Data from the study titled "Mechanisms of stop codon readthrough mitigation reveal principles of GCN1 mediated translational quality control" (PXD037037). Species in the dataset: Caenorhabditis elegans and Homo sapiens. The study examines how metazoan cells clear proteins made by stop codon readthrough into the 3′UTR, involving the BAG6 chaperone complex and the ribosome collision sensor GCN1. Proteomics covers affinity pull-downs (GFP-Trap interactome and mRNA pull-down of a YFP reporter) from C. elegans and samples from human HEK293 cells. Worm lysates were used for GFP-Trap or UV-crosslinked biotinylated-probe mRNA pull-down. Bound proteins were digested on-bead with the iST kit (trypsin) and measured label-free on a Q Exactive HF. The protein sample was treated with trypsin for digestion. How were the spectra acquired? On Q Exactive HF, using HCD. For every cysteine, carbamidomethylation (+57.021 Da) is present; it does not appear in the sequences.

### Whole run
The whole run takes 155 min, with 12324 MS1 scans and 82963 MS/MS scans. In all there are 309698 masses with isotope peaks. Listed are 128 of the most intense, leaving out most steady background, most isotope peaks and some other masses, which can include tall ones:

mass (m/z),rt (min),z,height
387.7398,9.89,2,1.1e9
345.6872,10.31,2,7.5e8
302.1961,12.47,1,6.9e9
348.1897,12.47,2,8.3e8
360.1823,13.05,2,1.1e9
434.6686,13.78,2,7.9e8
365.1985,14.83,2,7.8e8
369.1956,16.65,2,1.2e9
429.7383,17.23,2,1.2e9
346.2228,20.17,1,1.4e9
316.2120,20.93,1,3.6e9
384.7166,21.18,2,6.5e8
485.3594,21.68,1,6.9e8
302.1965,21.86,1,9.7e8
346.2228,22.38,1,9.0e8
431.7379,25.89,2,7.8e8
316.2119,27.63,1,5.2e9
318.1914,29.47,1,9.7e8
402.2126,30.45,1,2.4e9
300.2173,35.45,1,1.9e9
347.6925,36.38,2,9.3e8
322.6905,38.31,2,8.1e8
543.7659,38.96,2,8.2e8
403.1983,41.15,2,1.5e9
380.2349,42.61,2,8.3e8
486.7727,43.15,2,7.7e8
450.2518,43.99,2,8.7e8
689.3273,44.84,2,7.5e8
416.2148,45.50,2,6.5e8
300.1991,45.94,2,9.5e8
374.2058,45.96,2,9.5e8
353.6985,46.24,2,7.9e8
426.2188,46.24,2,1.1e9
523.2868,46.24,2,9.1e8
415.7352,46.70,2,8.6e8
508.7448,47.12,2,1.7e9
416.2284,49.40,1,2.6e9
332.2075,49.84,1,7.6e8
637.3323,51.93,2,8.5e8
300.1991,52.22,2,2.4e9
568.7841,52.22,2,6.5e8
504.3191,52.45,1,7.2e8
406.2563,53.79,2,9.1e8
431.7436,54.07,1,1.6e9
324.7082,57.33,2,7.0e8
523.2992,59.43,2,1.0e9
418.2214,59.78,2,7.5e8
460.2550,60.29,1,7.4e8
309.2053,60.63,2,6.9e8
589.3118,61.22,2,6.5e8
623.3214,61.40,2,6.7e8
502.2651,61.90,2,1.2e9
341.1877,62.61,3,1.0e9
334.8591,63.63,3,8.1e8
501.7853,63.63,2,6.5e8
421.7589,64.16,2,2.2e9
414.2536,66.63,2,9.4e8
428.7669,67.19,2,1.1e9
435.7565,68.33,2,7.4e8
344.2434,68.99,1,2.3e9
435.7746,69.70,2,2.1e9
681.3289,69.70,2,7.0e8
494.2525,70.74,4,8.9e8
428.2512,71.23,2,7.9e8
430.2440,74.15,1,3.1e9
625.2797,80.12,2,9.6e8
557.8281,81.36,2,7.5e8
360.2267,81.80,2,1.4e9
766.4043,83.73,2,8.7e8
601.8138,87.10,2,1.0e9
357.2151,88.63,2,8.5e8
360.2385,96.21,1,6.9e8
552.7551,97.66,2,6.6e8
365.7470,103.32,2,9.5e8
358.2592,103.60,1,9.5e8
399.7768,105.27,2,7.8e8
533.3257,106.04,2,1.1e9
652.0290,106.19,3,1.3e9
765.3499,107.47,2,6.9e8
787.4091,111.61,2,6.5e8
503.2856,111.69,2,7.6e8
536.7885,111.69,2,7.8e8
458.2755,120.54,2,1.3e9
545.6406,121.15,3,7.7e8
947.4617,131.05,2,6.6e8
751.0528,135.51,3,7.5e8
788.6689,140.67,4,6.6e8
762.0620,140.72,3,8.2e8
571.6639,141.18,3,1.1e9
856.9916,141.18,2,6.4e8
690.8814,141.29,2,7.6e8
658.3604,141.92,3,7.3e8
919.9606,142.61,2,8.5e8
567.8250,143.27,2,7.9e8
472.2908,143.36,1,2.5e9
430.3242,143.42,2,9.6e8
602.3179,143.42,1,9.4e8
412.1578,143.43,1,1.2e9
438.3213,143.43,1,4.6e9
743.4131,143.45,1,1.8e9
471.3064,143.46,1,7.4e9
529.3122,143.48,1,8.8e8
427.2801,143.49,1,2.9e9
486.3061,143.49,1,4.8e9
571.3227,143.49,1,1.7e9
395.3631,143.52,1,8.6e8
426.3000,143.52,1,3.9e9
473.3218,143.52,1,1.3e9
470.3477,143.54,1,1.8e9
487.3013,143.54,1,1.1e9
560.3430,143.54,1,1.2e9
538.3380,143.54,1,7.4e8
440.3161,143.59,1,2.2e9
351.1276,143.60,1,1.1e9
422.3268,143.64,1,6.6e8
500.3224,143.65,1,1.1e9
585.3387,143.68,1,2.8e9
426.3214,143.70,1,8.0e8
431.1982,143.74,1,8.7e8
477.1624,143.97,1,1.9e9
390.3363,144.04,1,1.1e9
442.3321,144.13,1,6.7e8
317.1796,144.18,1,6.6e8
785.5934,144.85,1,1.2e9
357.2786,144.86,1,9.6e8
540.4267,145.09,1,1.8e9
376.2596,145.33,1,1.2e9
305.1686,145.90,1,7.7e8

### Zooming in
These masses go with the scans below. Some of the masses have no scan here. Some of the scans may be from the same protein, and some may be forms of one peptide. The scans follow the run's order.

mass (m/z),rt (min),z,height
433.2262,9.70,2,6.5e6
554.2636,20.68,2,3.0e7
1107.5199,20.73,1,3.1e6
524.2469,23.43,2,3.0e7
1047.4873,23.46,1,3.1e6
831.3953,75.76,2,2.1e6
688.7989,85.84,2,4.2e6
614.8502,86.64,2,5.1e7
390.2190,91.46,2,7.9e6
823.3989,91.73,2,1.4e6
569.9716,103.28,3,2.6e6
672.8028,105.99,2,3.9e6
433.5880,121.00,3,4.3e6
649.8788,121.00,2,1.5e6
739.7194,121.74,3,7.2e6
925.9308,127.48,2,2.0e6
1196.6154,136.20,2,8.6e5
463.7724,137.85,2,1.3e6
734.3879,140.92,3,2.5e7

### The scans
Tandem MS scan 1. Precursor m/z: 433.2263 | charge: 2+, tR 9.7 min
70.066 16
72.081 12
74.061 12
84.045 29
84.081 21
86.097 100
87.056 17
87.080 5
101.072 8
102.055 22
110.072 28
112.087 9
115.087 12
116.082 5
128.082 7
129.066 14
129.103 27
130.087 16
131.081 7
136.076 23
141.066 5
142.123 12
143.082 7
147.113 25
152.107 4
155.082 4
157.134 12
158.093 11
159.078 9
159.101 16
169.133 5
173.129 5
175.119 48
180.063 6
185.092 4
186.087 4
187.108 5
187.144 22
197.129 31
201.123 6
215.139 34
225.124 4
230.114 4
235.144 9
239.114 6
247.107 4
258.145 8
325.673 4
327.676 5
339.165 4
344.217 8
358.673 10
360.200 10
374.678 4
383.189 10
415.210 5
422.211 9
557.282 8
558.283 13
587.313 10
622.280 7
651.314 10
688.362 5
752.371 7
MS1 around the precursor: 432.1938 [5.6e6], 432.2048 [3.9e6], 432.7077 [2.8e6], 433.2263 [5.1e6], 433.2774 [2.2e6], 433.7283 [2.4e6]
Best match: LTTQM(+15.99)QK
Probability: 0.95
Fragment matches: 74.061 T immonium | 84.045 Q-NH3 immonium | 84.081 K-NH3 immonium | 86.097 L/I immonium | 101.072 Q immonium | 129.103 y1-H2O | 130.087 y1-NH3 | 147.113 y1 | 187.144 a2 | 197.129 b2-H2O | 215.139 b2 | 258.145 y2-NH3 | 422.211 y3 | 587.313 y5-CH4SO | 651.314 y5 | 688.362 y6-CH4SO | 752.371 y6

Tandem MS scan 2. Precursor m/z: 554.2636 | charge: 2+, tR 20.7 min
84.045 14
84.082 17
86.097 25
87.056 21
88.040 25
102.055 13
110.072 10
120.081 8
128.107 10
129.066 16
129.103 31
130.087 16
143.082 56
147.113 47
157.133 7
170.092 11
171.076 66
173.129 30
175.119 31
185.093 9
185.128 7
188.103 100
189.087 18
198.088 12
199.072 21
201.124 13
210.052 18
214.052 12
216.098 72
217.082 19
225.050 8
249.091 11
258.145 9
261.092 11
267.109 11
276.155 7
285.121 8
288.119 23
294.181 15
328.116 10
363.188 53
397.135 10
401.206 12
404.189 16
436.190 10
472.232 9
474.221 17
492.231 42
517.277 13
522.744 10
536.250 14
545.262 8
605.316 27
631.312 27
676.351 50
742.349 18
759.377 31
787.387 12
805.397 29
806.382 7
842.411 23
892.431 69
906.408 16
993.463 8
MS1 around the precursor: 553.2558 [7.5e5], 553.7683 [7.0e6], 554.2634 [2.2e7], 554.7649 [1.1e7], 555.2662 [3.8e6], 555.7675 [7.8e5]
Best match: NTSEAIESEK
Probability: 0.99
Fragment matches: 84.045 E-H2O immonium | 84.082 K-NH3 immonium | 86.097 L/I immonium | 87.056 a1 | 102.055 E immonium | 129.103 y1-H2O | 130.087 y1-NH3 | 147.113 y1 | 157.133 internal AI-CO | 171.076 internal TS-H2O | 185.128 internal AI | 188.103 a2 | 189.087 internal TS | 198.088 b2-H2O | 199.072 b2-NH3 | 216.098 b2 | 217.082 internal SE | 258.145 y2-H2O | 276.155 y2 | 285.121 b3-H2O | 288.119 internal SEA | 363.188 y3 | 401.206 internal SEAI | 474.221 y4-H2O | 492.231 y4 | 545.262 parent-H2O 2+ | 605.316 y5 | 676.351 y6 | 787.387 y7-H2O | 805.397 y7 | 892.431 y8

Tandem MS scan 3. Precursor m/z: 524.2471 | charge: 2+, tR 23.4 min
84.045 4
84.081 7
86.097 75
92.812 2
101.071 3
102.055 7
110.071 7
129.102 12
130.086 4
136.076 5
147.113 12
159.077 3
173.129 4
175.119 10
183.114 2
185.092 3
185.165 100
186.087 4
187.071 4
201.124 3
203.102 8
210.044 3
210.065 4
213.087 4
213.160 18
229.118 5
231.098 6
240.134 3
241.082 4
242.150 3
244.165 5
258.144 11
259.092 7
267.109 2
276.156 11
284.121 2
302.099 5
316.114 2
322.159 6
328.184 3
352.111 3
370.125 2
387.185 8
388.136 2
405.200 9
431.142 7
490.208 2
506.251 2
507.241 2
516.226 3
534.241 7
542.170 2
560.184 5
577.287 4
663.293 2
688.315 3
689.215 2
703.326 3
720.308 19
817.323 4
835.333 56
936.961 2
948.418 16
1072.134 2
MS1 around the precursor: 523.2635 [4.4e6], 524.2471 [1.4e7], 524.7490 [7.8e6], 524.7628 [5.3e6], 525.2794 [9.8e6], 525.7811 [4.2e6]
Best match: VLDGEEEEK
Probability: 0.99
Fragment matches: 84.045 E-H2O immonium | 84.081 K-NH3 immonium | 86.097 L/I immonium | 102.055 E immonium | 129.102 y1-H2O | 130.086 y1-NH3 | 147.113 y1 | 159.077 internal GE-CO | 185.165 a2 | 187.071 internal GE | 201.124 internal LD-CO | 213.160 b2 | 229.118 internal LD | 231.098 internal EE-CO | 241.082 internal EE-H2O | 258.144 y2-H2O | 259.092 internal EE | 276.156 y2 | 302.099 internal DGE | 316.114 internal GEE | 328.184 b3 | 370.125 internal EEE-H2O | 387.185 y3-H2O | 388.136 internal EEE | 405.200 y3 | 431.142 internal DGEE | 516.226 y4-H2O | 534.241 y4 | 720.308 y6 | 817.323 y7-H2O | 835.333 y7 | 948.418 y8

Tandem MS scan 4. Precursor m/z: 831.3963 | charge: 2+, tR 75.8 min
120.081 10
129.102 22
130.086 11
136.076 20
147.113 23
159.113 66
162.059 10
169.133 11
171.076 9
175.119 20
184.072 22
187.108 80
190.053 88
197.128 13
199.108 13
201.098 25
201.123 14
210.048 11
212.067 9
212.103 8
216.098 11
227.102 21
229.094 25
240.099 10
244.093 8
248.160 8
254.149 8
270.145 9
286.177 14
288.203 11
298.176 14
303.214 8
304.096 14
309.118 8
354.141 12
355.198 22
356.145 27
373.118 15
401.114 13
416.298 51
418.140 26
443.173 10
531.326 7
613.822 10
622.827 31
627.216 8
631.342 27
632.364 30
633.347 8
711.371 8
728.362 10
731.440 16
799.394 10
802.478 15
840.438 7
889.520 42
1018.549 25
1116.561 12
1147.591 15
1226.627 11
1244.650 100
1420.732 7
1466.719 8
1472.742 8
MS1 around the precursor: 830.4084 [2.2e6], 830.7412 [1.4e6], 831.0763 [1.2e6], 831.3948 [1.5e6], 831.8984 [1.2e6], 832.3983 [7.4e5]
Best match: (+42.01)-M(+15.99)NNPEESAVTDLRK
Probability: 0.99
Fragment matches: 129.102 y1-H2O | 130.086 y1-NH3 | 147.113 y1 | 162.059 a1 | 190.053 b1 | 199.108 internal PE-CO | 201.098 internal NN-CO | 201.123 internal VT | 212.103 internal NP | 227.102 internal PE | 229.094 internal NN | 240.099 b2-CH4SO | 303.214 y2 | 304.096 b2 | 354.141 b3-CH4SO | 356.145 internal PEE | 401.114 b3-NH3 | 416.298 y3 | 418.140 b3 | 531.326 y4 | 613.822 y11-H2O 2+ | 622.827 y11 2+ | 728.362 y13-NH3 2+ | 731.440 y6 | 799.394 parent-CH4SO 2+ | 802.478 y7 | 889.520 y8 | 1018.549 y9 | 1147.591 y10 | 1226.627 y11-H2O | 1244.650 y11 | 1472.742 y13

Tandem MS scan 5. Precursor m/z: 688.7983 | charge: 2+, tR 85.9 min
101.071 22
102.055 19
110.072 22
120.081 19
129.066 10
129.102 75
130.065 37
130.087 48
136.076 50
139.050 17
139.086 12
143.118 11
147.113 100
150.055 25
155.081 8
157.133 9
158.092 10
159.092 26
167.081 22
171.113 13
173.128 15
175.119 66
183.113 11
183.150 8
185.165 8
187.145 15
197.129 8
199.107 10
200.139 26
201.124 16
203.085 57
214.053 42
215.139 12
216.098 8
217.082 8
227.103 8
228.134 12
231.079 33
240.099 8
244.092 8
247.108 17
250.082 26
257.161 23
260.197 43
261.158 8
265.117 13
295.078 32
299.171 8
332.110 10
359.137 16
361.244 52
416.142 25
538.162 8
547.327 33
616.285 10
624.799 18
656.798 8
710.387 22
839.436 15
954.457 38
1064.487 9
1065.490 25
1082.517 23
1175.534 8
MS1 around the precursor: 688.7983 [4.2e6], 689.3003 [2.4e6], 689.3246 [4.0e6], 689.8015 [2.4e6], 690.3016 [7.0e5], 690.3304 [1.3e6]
Best match: M(+15.99)M(+15.99)QDEYWTLK
Probability: 0.99
Fragment matches: 101.071 Q immonium | 102.055 E immonium | 129.102 y1-H2O | 130.087 y1-NH3 | 136.076 Y immonium | 147.113 y1 | 159.092 W immonium | 231.079 b2-CH4SO | 260.197 y2 | 295.078 b2 | 359.137 b3-CH4SO | 361.244 y3 | 538.162 b4 | 547.327 y4 | 656.798 parent-CH4SO 2+ | 710.387 y5 | 839.436 y6 | 954.457 y7 | 1065.490 y8-NH3 | 1082.517 y8

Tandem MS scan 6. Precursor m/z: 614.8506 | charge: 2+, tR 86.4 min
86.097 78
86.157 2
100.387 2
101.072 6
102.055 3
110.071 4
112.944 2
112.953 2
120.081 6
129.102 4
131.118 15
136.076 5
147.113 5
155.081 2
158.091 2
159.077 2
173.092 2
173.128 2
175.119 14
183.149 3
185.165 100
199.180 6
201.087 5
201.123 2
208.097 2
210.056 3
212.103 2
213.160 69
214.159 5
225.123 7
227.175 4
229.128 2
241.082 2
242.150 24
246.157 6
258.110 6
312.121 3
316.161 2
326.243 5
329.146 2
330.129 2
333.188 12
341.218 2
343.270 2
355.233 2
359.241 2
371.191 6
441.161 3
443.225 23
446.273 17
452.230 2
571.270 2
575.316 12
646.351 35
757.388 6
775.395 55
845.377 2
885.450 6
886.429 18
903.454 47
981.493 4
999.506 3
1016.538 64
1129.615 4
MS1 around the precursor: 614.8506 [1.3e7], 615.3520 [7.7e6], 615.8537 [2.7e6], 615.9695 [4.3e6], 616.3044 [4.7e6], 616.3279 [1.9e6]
Best match: VILQEAELSAR
Probability: 0.99
Fragment matches: 86.097 L/I immonium | 101.072 Q immonium | 102.055 E immonium | 158.091 y1-NH3 | 159.077 internal SA | 173.092 internal EA-CO | 173.128 internal LS-CO | 175.119 y1 | 185.165 a2 | 199.180 internal IL-CO | 201.087 internal EA | 201.123 internal LS | 213.160 b2 | 227.175 internal IL | 229.128 y2-NH3 | 242.150 internal LQ | 246.157 y2 | 258.110 internal QE | 312.121 internal EAE-H2O | 316.161 y3-NH3 | 326.243 b3 | 329.146 internal QEA | 330.129 internal EAE | 333.188 y3 | 355.233 internal ILQ | 371.191 internal LQE | 443.225 y8-H2O 2+ | 446.273 y4 | 452.230 y8 2+ | 575.316 y5 | 646.351 y6 | 757.388 y7-H2O | 775.395 y7 | 885.450 y8-H2O | 886.429 y8-NH3 | 903.454 y8 | 999.506 y9-NH3 | 1016.538 y9 | 1129.615 y10

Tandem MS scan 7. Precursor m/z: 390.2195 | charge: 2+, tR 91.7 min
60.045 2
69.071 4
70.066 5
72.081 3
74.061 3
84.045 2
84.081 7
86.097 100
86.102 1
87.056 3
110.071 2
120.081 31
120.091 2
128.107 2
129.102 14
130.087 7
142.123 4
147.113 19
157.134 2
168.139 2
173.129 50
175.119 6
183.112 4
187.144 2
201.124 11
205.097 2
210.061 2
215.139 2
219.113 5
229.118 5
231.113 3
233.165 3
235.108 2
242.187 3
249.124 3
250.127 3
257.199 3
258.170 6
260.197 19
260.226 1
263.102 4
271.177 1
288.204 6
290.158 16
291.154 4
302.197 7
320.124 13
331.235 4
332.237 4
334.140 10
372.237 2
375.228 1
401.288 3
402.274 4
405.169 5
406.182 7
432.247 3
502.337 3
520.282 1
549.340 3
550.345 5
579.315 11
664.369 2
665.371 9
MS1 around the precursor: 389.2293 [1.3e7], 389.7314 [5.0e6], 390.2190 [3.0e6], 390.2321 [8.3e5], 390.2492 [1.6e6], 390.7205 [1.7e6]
Best match: SLFGDLK
Probability: 0.45
Runners-up: SLFGDIK (prob. 0.45)
I/L variants: identical fragment masses.
Fragment matches, assuming the first: 60.045 a1 | 84.081 K-NH3 immonium | 86.097 L/I immonium | 120.081 F immonium | 129.102 y1-H2O | 130.087 y1-NH3 | 147.113 y1 | 173.129 a2 | 183.112 b2-H2O | 201.124 b2 | 205.097 internal FG | 242.187 y2-H2O | 260.197 y2 | 290.158 y5 2+ | 320.124 internal FGD | 375.228 y3 | 432.247 y4 | 579.315 y5
Likely interfering peptide: IDFAALK, 2+, precursor 389.23. Ions: 229.118 b2 | 331.235 y3 | 402.274 y4 | 549.340 y5 | 664.369 y6

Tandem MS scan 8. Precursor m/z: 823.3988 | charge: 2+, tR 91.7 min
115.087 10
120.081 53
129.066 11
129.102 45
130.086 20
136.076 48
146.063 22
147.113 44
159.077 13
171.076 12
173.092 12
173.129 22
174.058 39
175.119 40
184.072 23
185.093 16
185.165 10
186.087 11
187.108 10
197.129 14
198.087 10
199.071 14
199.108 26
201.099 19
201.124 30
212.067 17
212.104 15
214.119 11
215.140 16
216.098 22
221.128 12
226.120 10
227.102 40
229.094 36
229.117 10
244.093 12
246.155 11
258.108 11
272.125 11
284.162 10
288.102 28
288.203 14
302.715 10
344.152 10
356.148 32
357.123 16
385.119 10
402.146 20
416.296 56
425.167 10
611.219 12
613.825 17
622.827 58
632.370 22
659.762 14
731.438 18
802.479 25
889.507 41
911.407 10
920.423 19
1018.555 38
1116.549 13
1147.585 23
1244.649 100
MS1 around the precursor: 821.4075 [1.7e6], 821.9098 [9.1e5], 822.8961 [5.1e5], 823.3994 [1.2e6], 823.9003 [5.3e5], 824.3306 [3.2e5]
Against scan 4, the neutral mass is about 15.99 Da lighter. Shared peaks include that scan's y3, y6, y7, y8, y9, y10, y11 and y11 2+. Shifted by that mass: scan 4's b1 to 174.058, b2 to 288.102, b3 to 402.146.
Best match: (+42.01)-MNNPEESAVTDLRK
Probability: 0.99
Fragment matches: 129.102 y1-H2O | 130.086 y1-NH3 | 146.063 a1 | 147.113 y1 | 159.077 internal SA | 173.129 internal VT-CO | 174.058 b1 | 199.108 internal PE-CO | 201.099 internal NN-CO | 201.124 internal VT | 212.104 internal NP | 227.102 internal PE | 229.094 internal NN | 229.117 internal DL | 288.102 b2 | 356.148 internal PEE | 385.119 b3-NH3 | 402.146 b3 | 416.296 y3 | 611.219 b5-NH3 | 613.825 y11-H2O 2+ | 622.827 y11 2+ | 632.370 y5 | 731.438 y6 | 802.479 y7 | 889.507 y8 | 1018.555 y9 | 1147.585 y10 | 1244.649 y11

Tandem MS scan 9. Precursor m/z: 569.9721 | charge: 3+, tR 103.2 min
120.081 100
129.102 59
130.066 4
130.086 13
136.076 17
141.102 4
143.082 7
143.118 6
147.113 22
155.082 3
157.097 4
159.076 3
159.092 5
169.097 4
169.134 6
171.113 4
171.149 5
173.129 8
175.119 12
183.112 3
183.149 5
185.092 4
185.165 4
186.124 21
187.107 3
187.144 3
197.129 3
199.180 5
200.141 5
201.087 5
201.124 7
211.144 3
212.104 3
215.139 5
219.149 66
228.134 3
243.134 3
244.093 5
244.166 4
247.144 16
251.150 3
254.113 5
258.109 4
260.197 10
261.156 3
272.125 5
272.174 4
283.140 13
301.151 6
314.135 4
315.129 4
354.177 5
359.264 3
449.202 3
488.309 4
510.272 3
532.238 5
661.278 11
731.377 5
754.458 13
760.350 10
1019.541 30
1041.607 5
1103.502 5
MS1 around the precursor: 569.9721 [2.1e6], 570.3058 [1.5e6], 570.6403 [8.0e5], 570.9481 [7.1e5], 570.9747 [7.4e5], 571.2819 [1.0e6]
Best match: FVAADGKPDTFAEVIK
Probability: 0.90
Fragment matches: 120.081 F immonium | 129.102 y1-H2O | 130.086 y1-NH3 | 143.082 internal AA | 143.118 internal VA-CO | 147.113 y1 | 171.113 internal VA | 186.124 internal GK | 201.087 internal AE | 219.149 a2 | 244.093 internal ADG | 247.144 b2 | 258.109 internal AAD | 260.197 y2 | 301.151 internal DGK | 314.135 internal PDT | 315.129 internal AADG | 359.264 y3 | 449.202 internal TFAE | 488.309 y4 | 510.272 y9 2+ | 532.238 internal PDTFA | 731.377 y14 2+ | 1019.541 y9

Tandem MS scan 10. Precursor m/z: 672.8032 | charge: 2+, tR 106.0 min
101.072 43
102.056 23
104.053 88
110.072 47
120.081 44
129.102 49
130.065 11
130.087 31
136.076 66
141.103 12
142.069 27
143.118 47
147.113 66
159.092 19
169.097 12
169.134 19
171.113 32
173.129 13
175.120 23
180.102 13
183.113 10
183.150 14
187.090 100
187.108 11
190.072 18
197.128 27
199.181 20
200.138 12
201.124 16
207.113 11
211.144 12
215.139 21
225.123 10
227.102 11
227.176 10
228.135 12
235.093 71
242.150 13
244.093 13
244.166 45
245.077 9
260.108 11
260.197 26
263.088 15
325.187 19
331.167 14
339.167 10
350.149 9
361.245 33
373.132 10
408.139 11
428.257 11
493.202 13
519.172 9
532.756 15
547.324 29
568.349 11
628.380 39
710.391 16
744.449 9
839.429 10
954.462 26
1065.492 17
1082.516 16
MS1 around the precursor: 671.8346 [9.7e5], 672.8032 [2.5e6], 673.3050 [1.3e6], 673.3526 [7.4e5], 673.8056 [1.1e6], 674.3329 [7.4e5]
Compared with scan 5, the neutral mass is about 31.99 Da lighter. The peaks in common include scan 5's y1, y2, y3, y4, y5, y6, y7 and y8. Moved by the same mass: scan 5's b2 to 263.088.
Best match: MMQDEYWTLK
Probability: 0.99
Fragment matches: 101.072 Q immonium | 102.056 E immonium | 104.053 M immonium | 129.102 y1-H2O | 130.087 y1-NH3 | 136.076 Y immonium | 147.113 y1 | 159.092 W immonium | 235.093 a2 | 245.077 b2-H2O | 260.197 y2 | 263.088 b2 | 361.245 y3 | 373.132 b3-H2O | 408.139 internal DEY | 532.756 y8-H2O 2+ | 547.324 y4 | 710.391 y5 | 839.429 y6 | 954.462 y7 | 1065.492 y8-NH3 | 1082.516 y8

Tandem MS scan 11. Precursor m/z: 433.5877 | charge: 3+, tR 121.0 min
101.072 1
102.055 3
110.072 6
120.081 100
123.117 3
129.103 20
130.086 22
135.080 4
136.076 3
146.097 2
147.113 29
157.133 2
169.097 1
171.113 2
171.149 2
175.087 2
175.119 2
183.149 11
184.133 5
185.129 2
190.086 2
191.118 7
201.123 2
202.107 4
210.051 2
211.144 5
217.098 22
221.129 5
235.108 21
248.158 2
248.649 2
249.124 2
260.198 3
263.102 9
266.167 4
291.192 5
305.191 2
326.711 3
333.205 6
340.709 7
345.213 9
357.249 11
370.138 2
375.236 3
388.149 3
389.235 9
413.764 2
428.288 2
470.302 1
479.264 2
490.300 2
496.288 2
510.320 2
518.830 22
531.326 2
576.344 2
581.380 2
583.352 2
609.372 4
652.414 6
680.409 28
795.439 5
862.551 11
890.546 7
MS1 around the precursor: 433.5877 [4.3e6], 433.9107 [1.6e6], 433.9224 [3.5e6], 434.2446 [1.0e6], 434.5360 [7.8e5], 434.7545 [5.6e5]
Best match: FDPIRELAPLK
Probability: 0.99
Fragment matches: 102.055 E immonium | 120.081 F immonium | 129.103 y1-H2O | 130.086 y1-NH3 | 147.113 y1 | 157.133 internal LA-CO | 169.097 internal AP | 183.149 internal PI-CO | 185.129 internal LA | 211.144 internal PI | 235.108 a2 | 260.198 y2 | 263.102 b2 | 357.249 y3 | 413.764 y7 2+ | 428.288 y4 | 470.302 y8 2+ | 496.288 internal PIRE | 510.320 y9-NH3 2+ | 518.830 y9 2+ | 576.344 y10 2+ | 609.372 internal PIREL | 680.409 internal PIRELA

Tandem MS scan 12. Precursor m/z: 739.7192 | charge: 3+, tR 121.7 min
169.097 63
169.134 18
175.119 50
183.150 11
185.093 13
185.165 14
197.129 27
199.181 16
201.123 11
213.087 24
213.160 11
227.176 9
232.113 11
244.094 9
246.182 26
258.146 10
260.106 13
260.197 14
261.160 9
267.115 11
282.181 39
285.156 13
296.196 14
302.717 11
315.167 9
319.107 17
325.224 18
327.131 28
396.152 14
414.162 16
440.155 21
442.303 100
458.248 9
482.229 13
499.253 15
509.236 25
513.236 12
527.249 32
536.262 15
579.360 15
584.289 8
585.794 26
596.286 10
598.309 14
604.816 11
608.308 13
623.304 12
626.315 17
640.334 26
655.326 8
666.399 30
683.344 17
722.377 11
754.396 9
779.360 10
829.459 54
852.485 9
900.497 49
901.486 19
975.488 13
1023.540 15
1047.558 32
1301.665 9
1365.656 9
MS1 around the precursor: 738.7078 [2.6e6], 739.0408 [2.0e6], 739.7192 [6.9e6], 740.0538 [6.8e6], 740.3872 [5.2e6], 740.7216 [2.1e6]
Best match: VPDNSIIIGNM(+15.99)FAYSHPVVK
Probability: 0.99
Fragment matches: 169.134 a2 | 197.129 b2 | 246.182 y2 | 285.156 internal IGN | 296.196 internal PVV | 315.167 internal NSI | 319.107 internal GNM(+15.99) | 327.131 internal PDN | 414.162 internal PDNS | 442.303 y4 | 513.236 b5 | 527.249 internal PDNSI | 579.360 y5 | 608.308 b6-H2O | 626.315 b6 | 640.334 internal PDNSII | 666.399 y6 | 683.344 y12 2+ | 722.377 b7-NH3 | 829.459 y7 | 852.485 b8 | 900.497 y8 | 1023.540 b10 | 1047.558 y9 | 1301.665 y12-CH4SO | 1365.656 y12

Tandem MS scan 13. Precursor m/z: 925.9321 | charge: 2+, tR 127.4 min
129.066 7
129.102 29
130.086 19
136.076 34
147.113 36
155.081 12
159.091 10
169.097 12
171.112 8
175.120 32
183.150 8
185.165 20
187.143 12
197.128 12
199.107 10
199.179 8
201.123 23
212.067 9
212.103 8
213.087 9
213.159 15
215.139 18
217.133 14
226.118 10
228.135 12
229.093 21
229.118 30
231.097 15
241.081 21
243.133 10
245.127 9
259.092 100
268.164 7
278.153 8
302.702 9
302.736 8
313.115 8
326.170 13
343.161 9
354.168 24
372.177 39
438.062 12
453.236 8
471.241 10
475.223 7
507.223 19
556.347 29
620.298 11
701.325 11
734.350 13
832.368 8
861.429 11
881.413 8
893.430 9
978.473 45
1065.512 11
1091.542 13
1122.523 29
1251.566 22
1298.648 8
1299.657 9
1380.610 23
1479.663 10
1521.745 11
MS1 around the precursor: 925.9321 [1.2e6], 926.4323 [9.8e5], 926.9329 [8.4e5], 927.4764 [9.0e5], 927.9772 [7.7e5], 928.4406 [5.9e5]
Best match: EEIVEEGSPFNLNDMK
Probability: 0.99
Fragment matches: 129.102 y1-H2O | 130.086 y1-NH3 | 147.113 y1 | 185.165 internal IV-CO | 201.123 internal VE-CO | 213.159 internal IV | 215.139 internal EI-CO | 217.133 internal PF-CO | 228.135 internal NL | 229.118 internal VE | 231.097 a2 | 241.081 b2-H2O | 243.133 internal EI | 245.127 internal PF | 259.092 b2 | 278.153 y2 | 343.161 internal LND | 354.168 b3-H2O | 372.177 b3 | 453.236 b4-H2O | 471.241 b4 | 507.223 y4 | 701.325 internal PFNLND | 734.350 y6 | 881.413 y7 | 978.473 y8 | 1065.512 y9 | 1122.523 y10 | 1251.566 y11 | 1380.610 y12

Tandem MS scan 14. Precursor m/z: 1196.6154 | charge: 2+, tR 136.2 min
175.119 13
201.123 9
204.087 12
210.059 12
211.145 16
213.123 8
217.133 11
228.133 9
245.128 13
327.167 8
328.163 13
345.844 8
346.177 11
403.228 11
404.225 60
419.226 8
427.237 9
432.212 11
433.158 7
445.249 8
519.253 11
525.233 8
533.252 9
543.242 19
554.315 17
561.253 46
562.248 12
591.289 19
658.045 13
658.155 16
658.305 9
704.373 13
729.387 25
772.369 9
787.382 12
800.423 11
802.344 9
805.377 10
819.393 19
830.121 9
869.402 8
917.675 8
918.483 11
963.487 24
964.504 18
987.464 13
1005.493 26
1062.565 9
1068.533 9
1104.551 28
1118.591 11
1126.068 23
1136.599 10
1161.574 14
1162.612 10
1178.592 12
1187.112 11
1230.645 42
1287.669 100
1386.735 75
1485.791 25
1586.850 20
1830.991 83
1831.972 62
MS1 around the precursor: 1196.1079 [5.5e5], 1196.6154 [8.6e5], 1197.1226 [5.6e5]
Best match: KSESEPFTVVGPAVYAPLDSAAR selected as M+1
Probability: 0.99
Fragment matches: 175.119 y1 | 201.123 internal TV | 211.145 internal PL | 217.133 internal PF-CO | 245.128 internal PF | 327.167 b3-H2O | 328.163 internal PFT-H2O | 346.177 internal PFT | 404.225 y4 | 432.212 b4 | 433.158 internal SESE | 519.253 y5 | 543.242 b5-H2O | 561.253 b5 | 658.305 b6 | 729.387 y7 | 800.423 y8 | 805.377 b7 | 963.487 y9 | 987.464 b9-H2O | 1005.493 b9 | 1062.565 y10 | 1104.551 b10 | 1161.574 b11 | 1187.112 parent-H2O 2+ | 1230.645 y12 | 1287.669 y13 | 1386.735 y14 | 1485.791 y15 | 1586.850 y16 | 1830.991 y18

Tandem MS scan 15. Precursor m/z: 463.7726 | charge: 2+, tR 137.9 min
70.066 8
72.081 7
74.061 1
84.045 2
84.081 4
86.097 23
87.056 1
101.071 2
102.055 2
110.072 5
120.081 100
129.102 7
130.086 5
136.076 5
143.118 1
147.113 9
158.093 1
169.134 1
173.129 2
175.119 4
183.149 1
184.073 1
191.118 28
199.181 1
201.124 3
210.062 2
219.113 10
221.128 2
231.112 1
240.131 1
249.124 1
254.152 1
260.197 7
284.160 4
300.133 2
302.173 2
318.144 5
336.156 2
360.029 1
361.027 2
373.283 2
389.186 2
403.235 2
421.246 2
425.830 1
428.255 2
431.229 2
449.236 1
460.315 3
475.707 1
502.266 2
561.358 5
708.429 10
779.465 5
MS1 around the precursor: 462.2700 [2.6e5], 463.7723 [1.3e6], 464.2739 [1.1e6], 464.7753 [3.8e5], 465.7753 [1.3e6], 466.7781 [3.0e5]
Best match: FAFTSLLK
Probability: 0.99
Fragment matches: 74.061 T immonium | 84.081 K-NH3 immonium | 86.097 L/I immonium | 120.081 F immonium | 129.102 y1-H2O | 130.086 y1-NH3 | 147.113 y1 | 173.129 internal SL-CO | 191.118 a2 | 201.124 internal SL | 219.113 b2 | 221.128 internal FT-CO | 231.112 internal FT-H2O | 249.124 internal FT | 260.197 y2 | 284.160 internal TSL-H2O | 302.173 internal TSL | 318.144 internal FTS-H2O | 336.156 internal FTS | 373.283 y3 | 460.315 y4 | 561.358 y5 | 708.429 y6 | 779.465 y7

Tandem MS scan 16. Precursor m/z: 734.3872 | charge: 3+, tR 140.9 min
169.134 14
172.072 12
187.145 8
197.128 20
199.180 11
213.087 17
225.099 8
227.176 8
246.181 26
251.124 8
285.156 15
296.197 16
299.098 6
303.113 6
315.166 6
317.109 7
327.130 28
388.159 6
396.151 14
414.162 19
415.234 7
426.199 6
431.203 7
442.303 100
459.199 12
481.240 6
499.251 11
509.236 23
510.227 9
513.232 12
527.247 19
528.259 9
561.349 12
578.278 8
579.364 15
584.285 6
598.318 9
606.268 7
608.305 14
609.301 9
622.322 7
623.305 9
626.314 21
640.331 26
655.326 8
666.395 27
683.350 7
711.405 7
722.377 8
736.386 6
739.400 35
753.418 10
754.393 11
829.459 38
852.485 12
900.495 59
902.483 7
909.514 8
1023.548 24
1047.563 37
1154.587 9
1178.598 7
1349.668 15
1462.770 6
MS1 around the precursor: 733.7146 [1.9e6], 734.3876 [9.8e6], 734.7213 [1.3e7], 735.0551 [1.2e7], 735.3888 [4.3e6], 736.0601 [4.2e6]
Against scan 12, the neutral mass is about 16.00 Da lighter. Shared peaks include that scan's b10, y2, y4, y5, y6, y7, y8 and y9. Shifted by that mass: that scan's y12 to 1349.668.
Best match: VPDNSIIIGNMFAYSHPVVK
Probability: 0.98
Fragment matches: 169.134 a2 | 172.072 internal GN | 197.128 b2 | 199.180 internal II-CO | 213.087 internal PD | 225.099 internal SH | 227.176 internal II | 246.181 y2 | 285.156 internal IGN | 296.197 internal PVV | 299.098 internal DNS-H2O | 303.113 internal GNM | 315.166 internal NSI | 317.109 internal DNS | 327.130 internal PDN | 388.159 internal YSH | 414.162 internal PDNS | 415.234 y7 2+ | 426.199 b4 | 442.303 y4 | 459.199 internal AYSH | 513.232 b5 | 527.247 internal PDNSI | 579.364 y5 | 598.318 a6 | 608.305 b6-H2O | 626.314 b6 | 640.331 internal PDNSII | 666.395 y6 | 711.405 a7 | 722.377 b7-NH3 | 739.400 b7 | 829.459 y7 | 852.485 b8 | 900.495 y8 | 909.514 b9 | 1023.548 b10 | 1047.563 y9 | 1154.587 b11 | 1178.598 y10 | 1349.668 y12

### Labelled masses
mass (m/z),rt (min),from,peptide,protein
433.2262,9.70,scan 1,LTTQM(+15.99)QK,"Ulp1 protease family, C-terminal catalytic domain containing protein (Q75MI6)"
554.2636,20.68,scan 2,NTSEAIESEK,ssb-1
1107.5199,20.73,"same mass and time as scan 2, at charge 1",NTSEAIESEK,ssb-1
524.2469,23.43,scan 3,VLDGEEEEK,ssb-1
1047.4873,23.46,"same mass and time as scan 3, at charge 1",VLDGEEEEK,ssb-1
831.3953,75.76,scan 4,(+42.01)-M(+15.99)NNPEESAVTDLRK,THO complex subunit 2 (Q22624)
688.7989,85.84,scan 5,M(+15.99)M(+15.99)QDEYWTLK,ssb-1
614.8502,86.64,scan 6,VILQEAELSAR,ssb-1
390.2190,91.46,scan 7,SLFGDLK (I or L uncertain),C46C2.5
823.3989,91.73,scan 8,(+42.01)-MNNPEESAVTDLRK,THO complex subunit 2 (Q22624)
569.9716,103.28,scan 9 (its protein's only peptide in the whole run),FVAADGKPDTFAEVIK,NADH:flavin oxidoreductase/NADH oxidase N-terminal domain-containing protein (Q23091) (rests on one peptide)
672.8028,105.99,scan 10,MMQDEYWTLK,ssb-1
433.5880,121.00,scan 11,FDPIRELAPLK,THO complex subunit 2 (Q22624)
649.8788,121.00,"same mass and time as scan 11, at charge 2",FDPIRELAPLK,THO complex subunit 2 (Q22624)
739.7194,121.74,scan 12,VPDNSIIIGNM(+15.99)FAYSHPVVK,zig-11
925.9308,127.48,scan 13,EEIVEEGSPFNLNDMK,"Ulp1 protease family, C-terminal catalytic domain containing protein (Q75MI6)"
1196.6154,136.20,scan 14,KSESEPFTVVGPAVYAPLDSAAR selected as M+1,zig-11
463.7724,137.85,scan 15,FAFTSLLK,THO complex subunit 2 (Q22624)
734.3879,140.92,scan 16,VPDNSIIIGNMFAYSHPVVK,zig-11

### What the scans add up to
- Scans 1 and 13: 2 peptides of Ulp1 protease family, C-terminal catalytic domain containing protein (CELE_Y94H6A.10, Q75MI6). These scans cover residues 53-59 and 158-173 of its 181 residues.
- Scans 2, 3, 5, 6 and 10: 4 peptides of Lupus La protein (ssb-1, O01806). These scans cover residues 183-192, 211-220 and 296-315 of its 396 residues.
- Scans 4, 8, 11 and 15: 3 peptides of THO complex subunit 2 (CELE_T21B10.3, Q22624). These scans cover residues 1-14, 264-271 and 697-707 of its 1184 residues.
- Scans 12, 14 and 16: 2 peptides of Ig-like domain-containing protein (zig-11, Q9BPN5). These scans cover residues 119-138 and 147-169 of its 304 residues.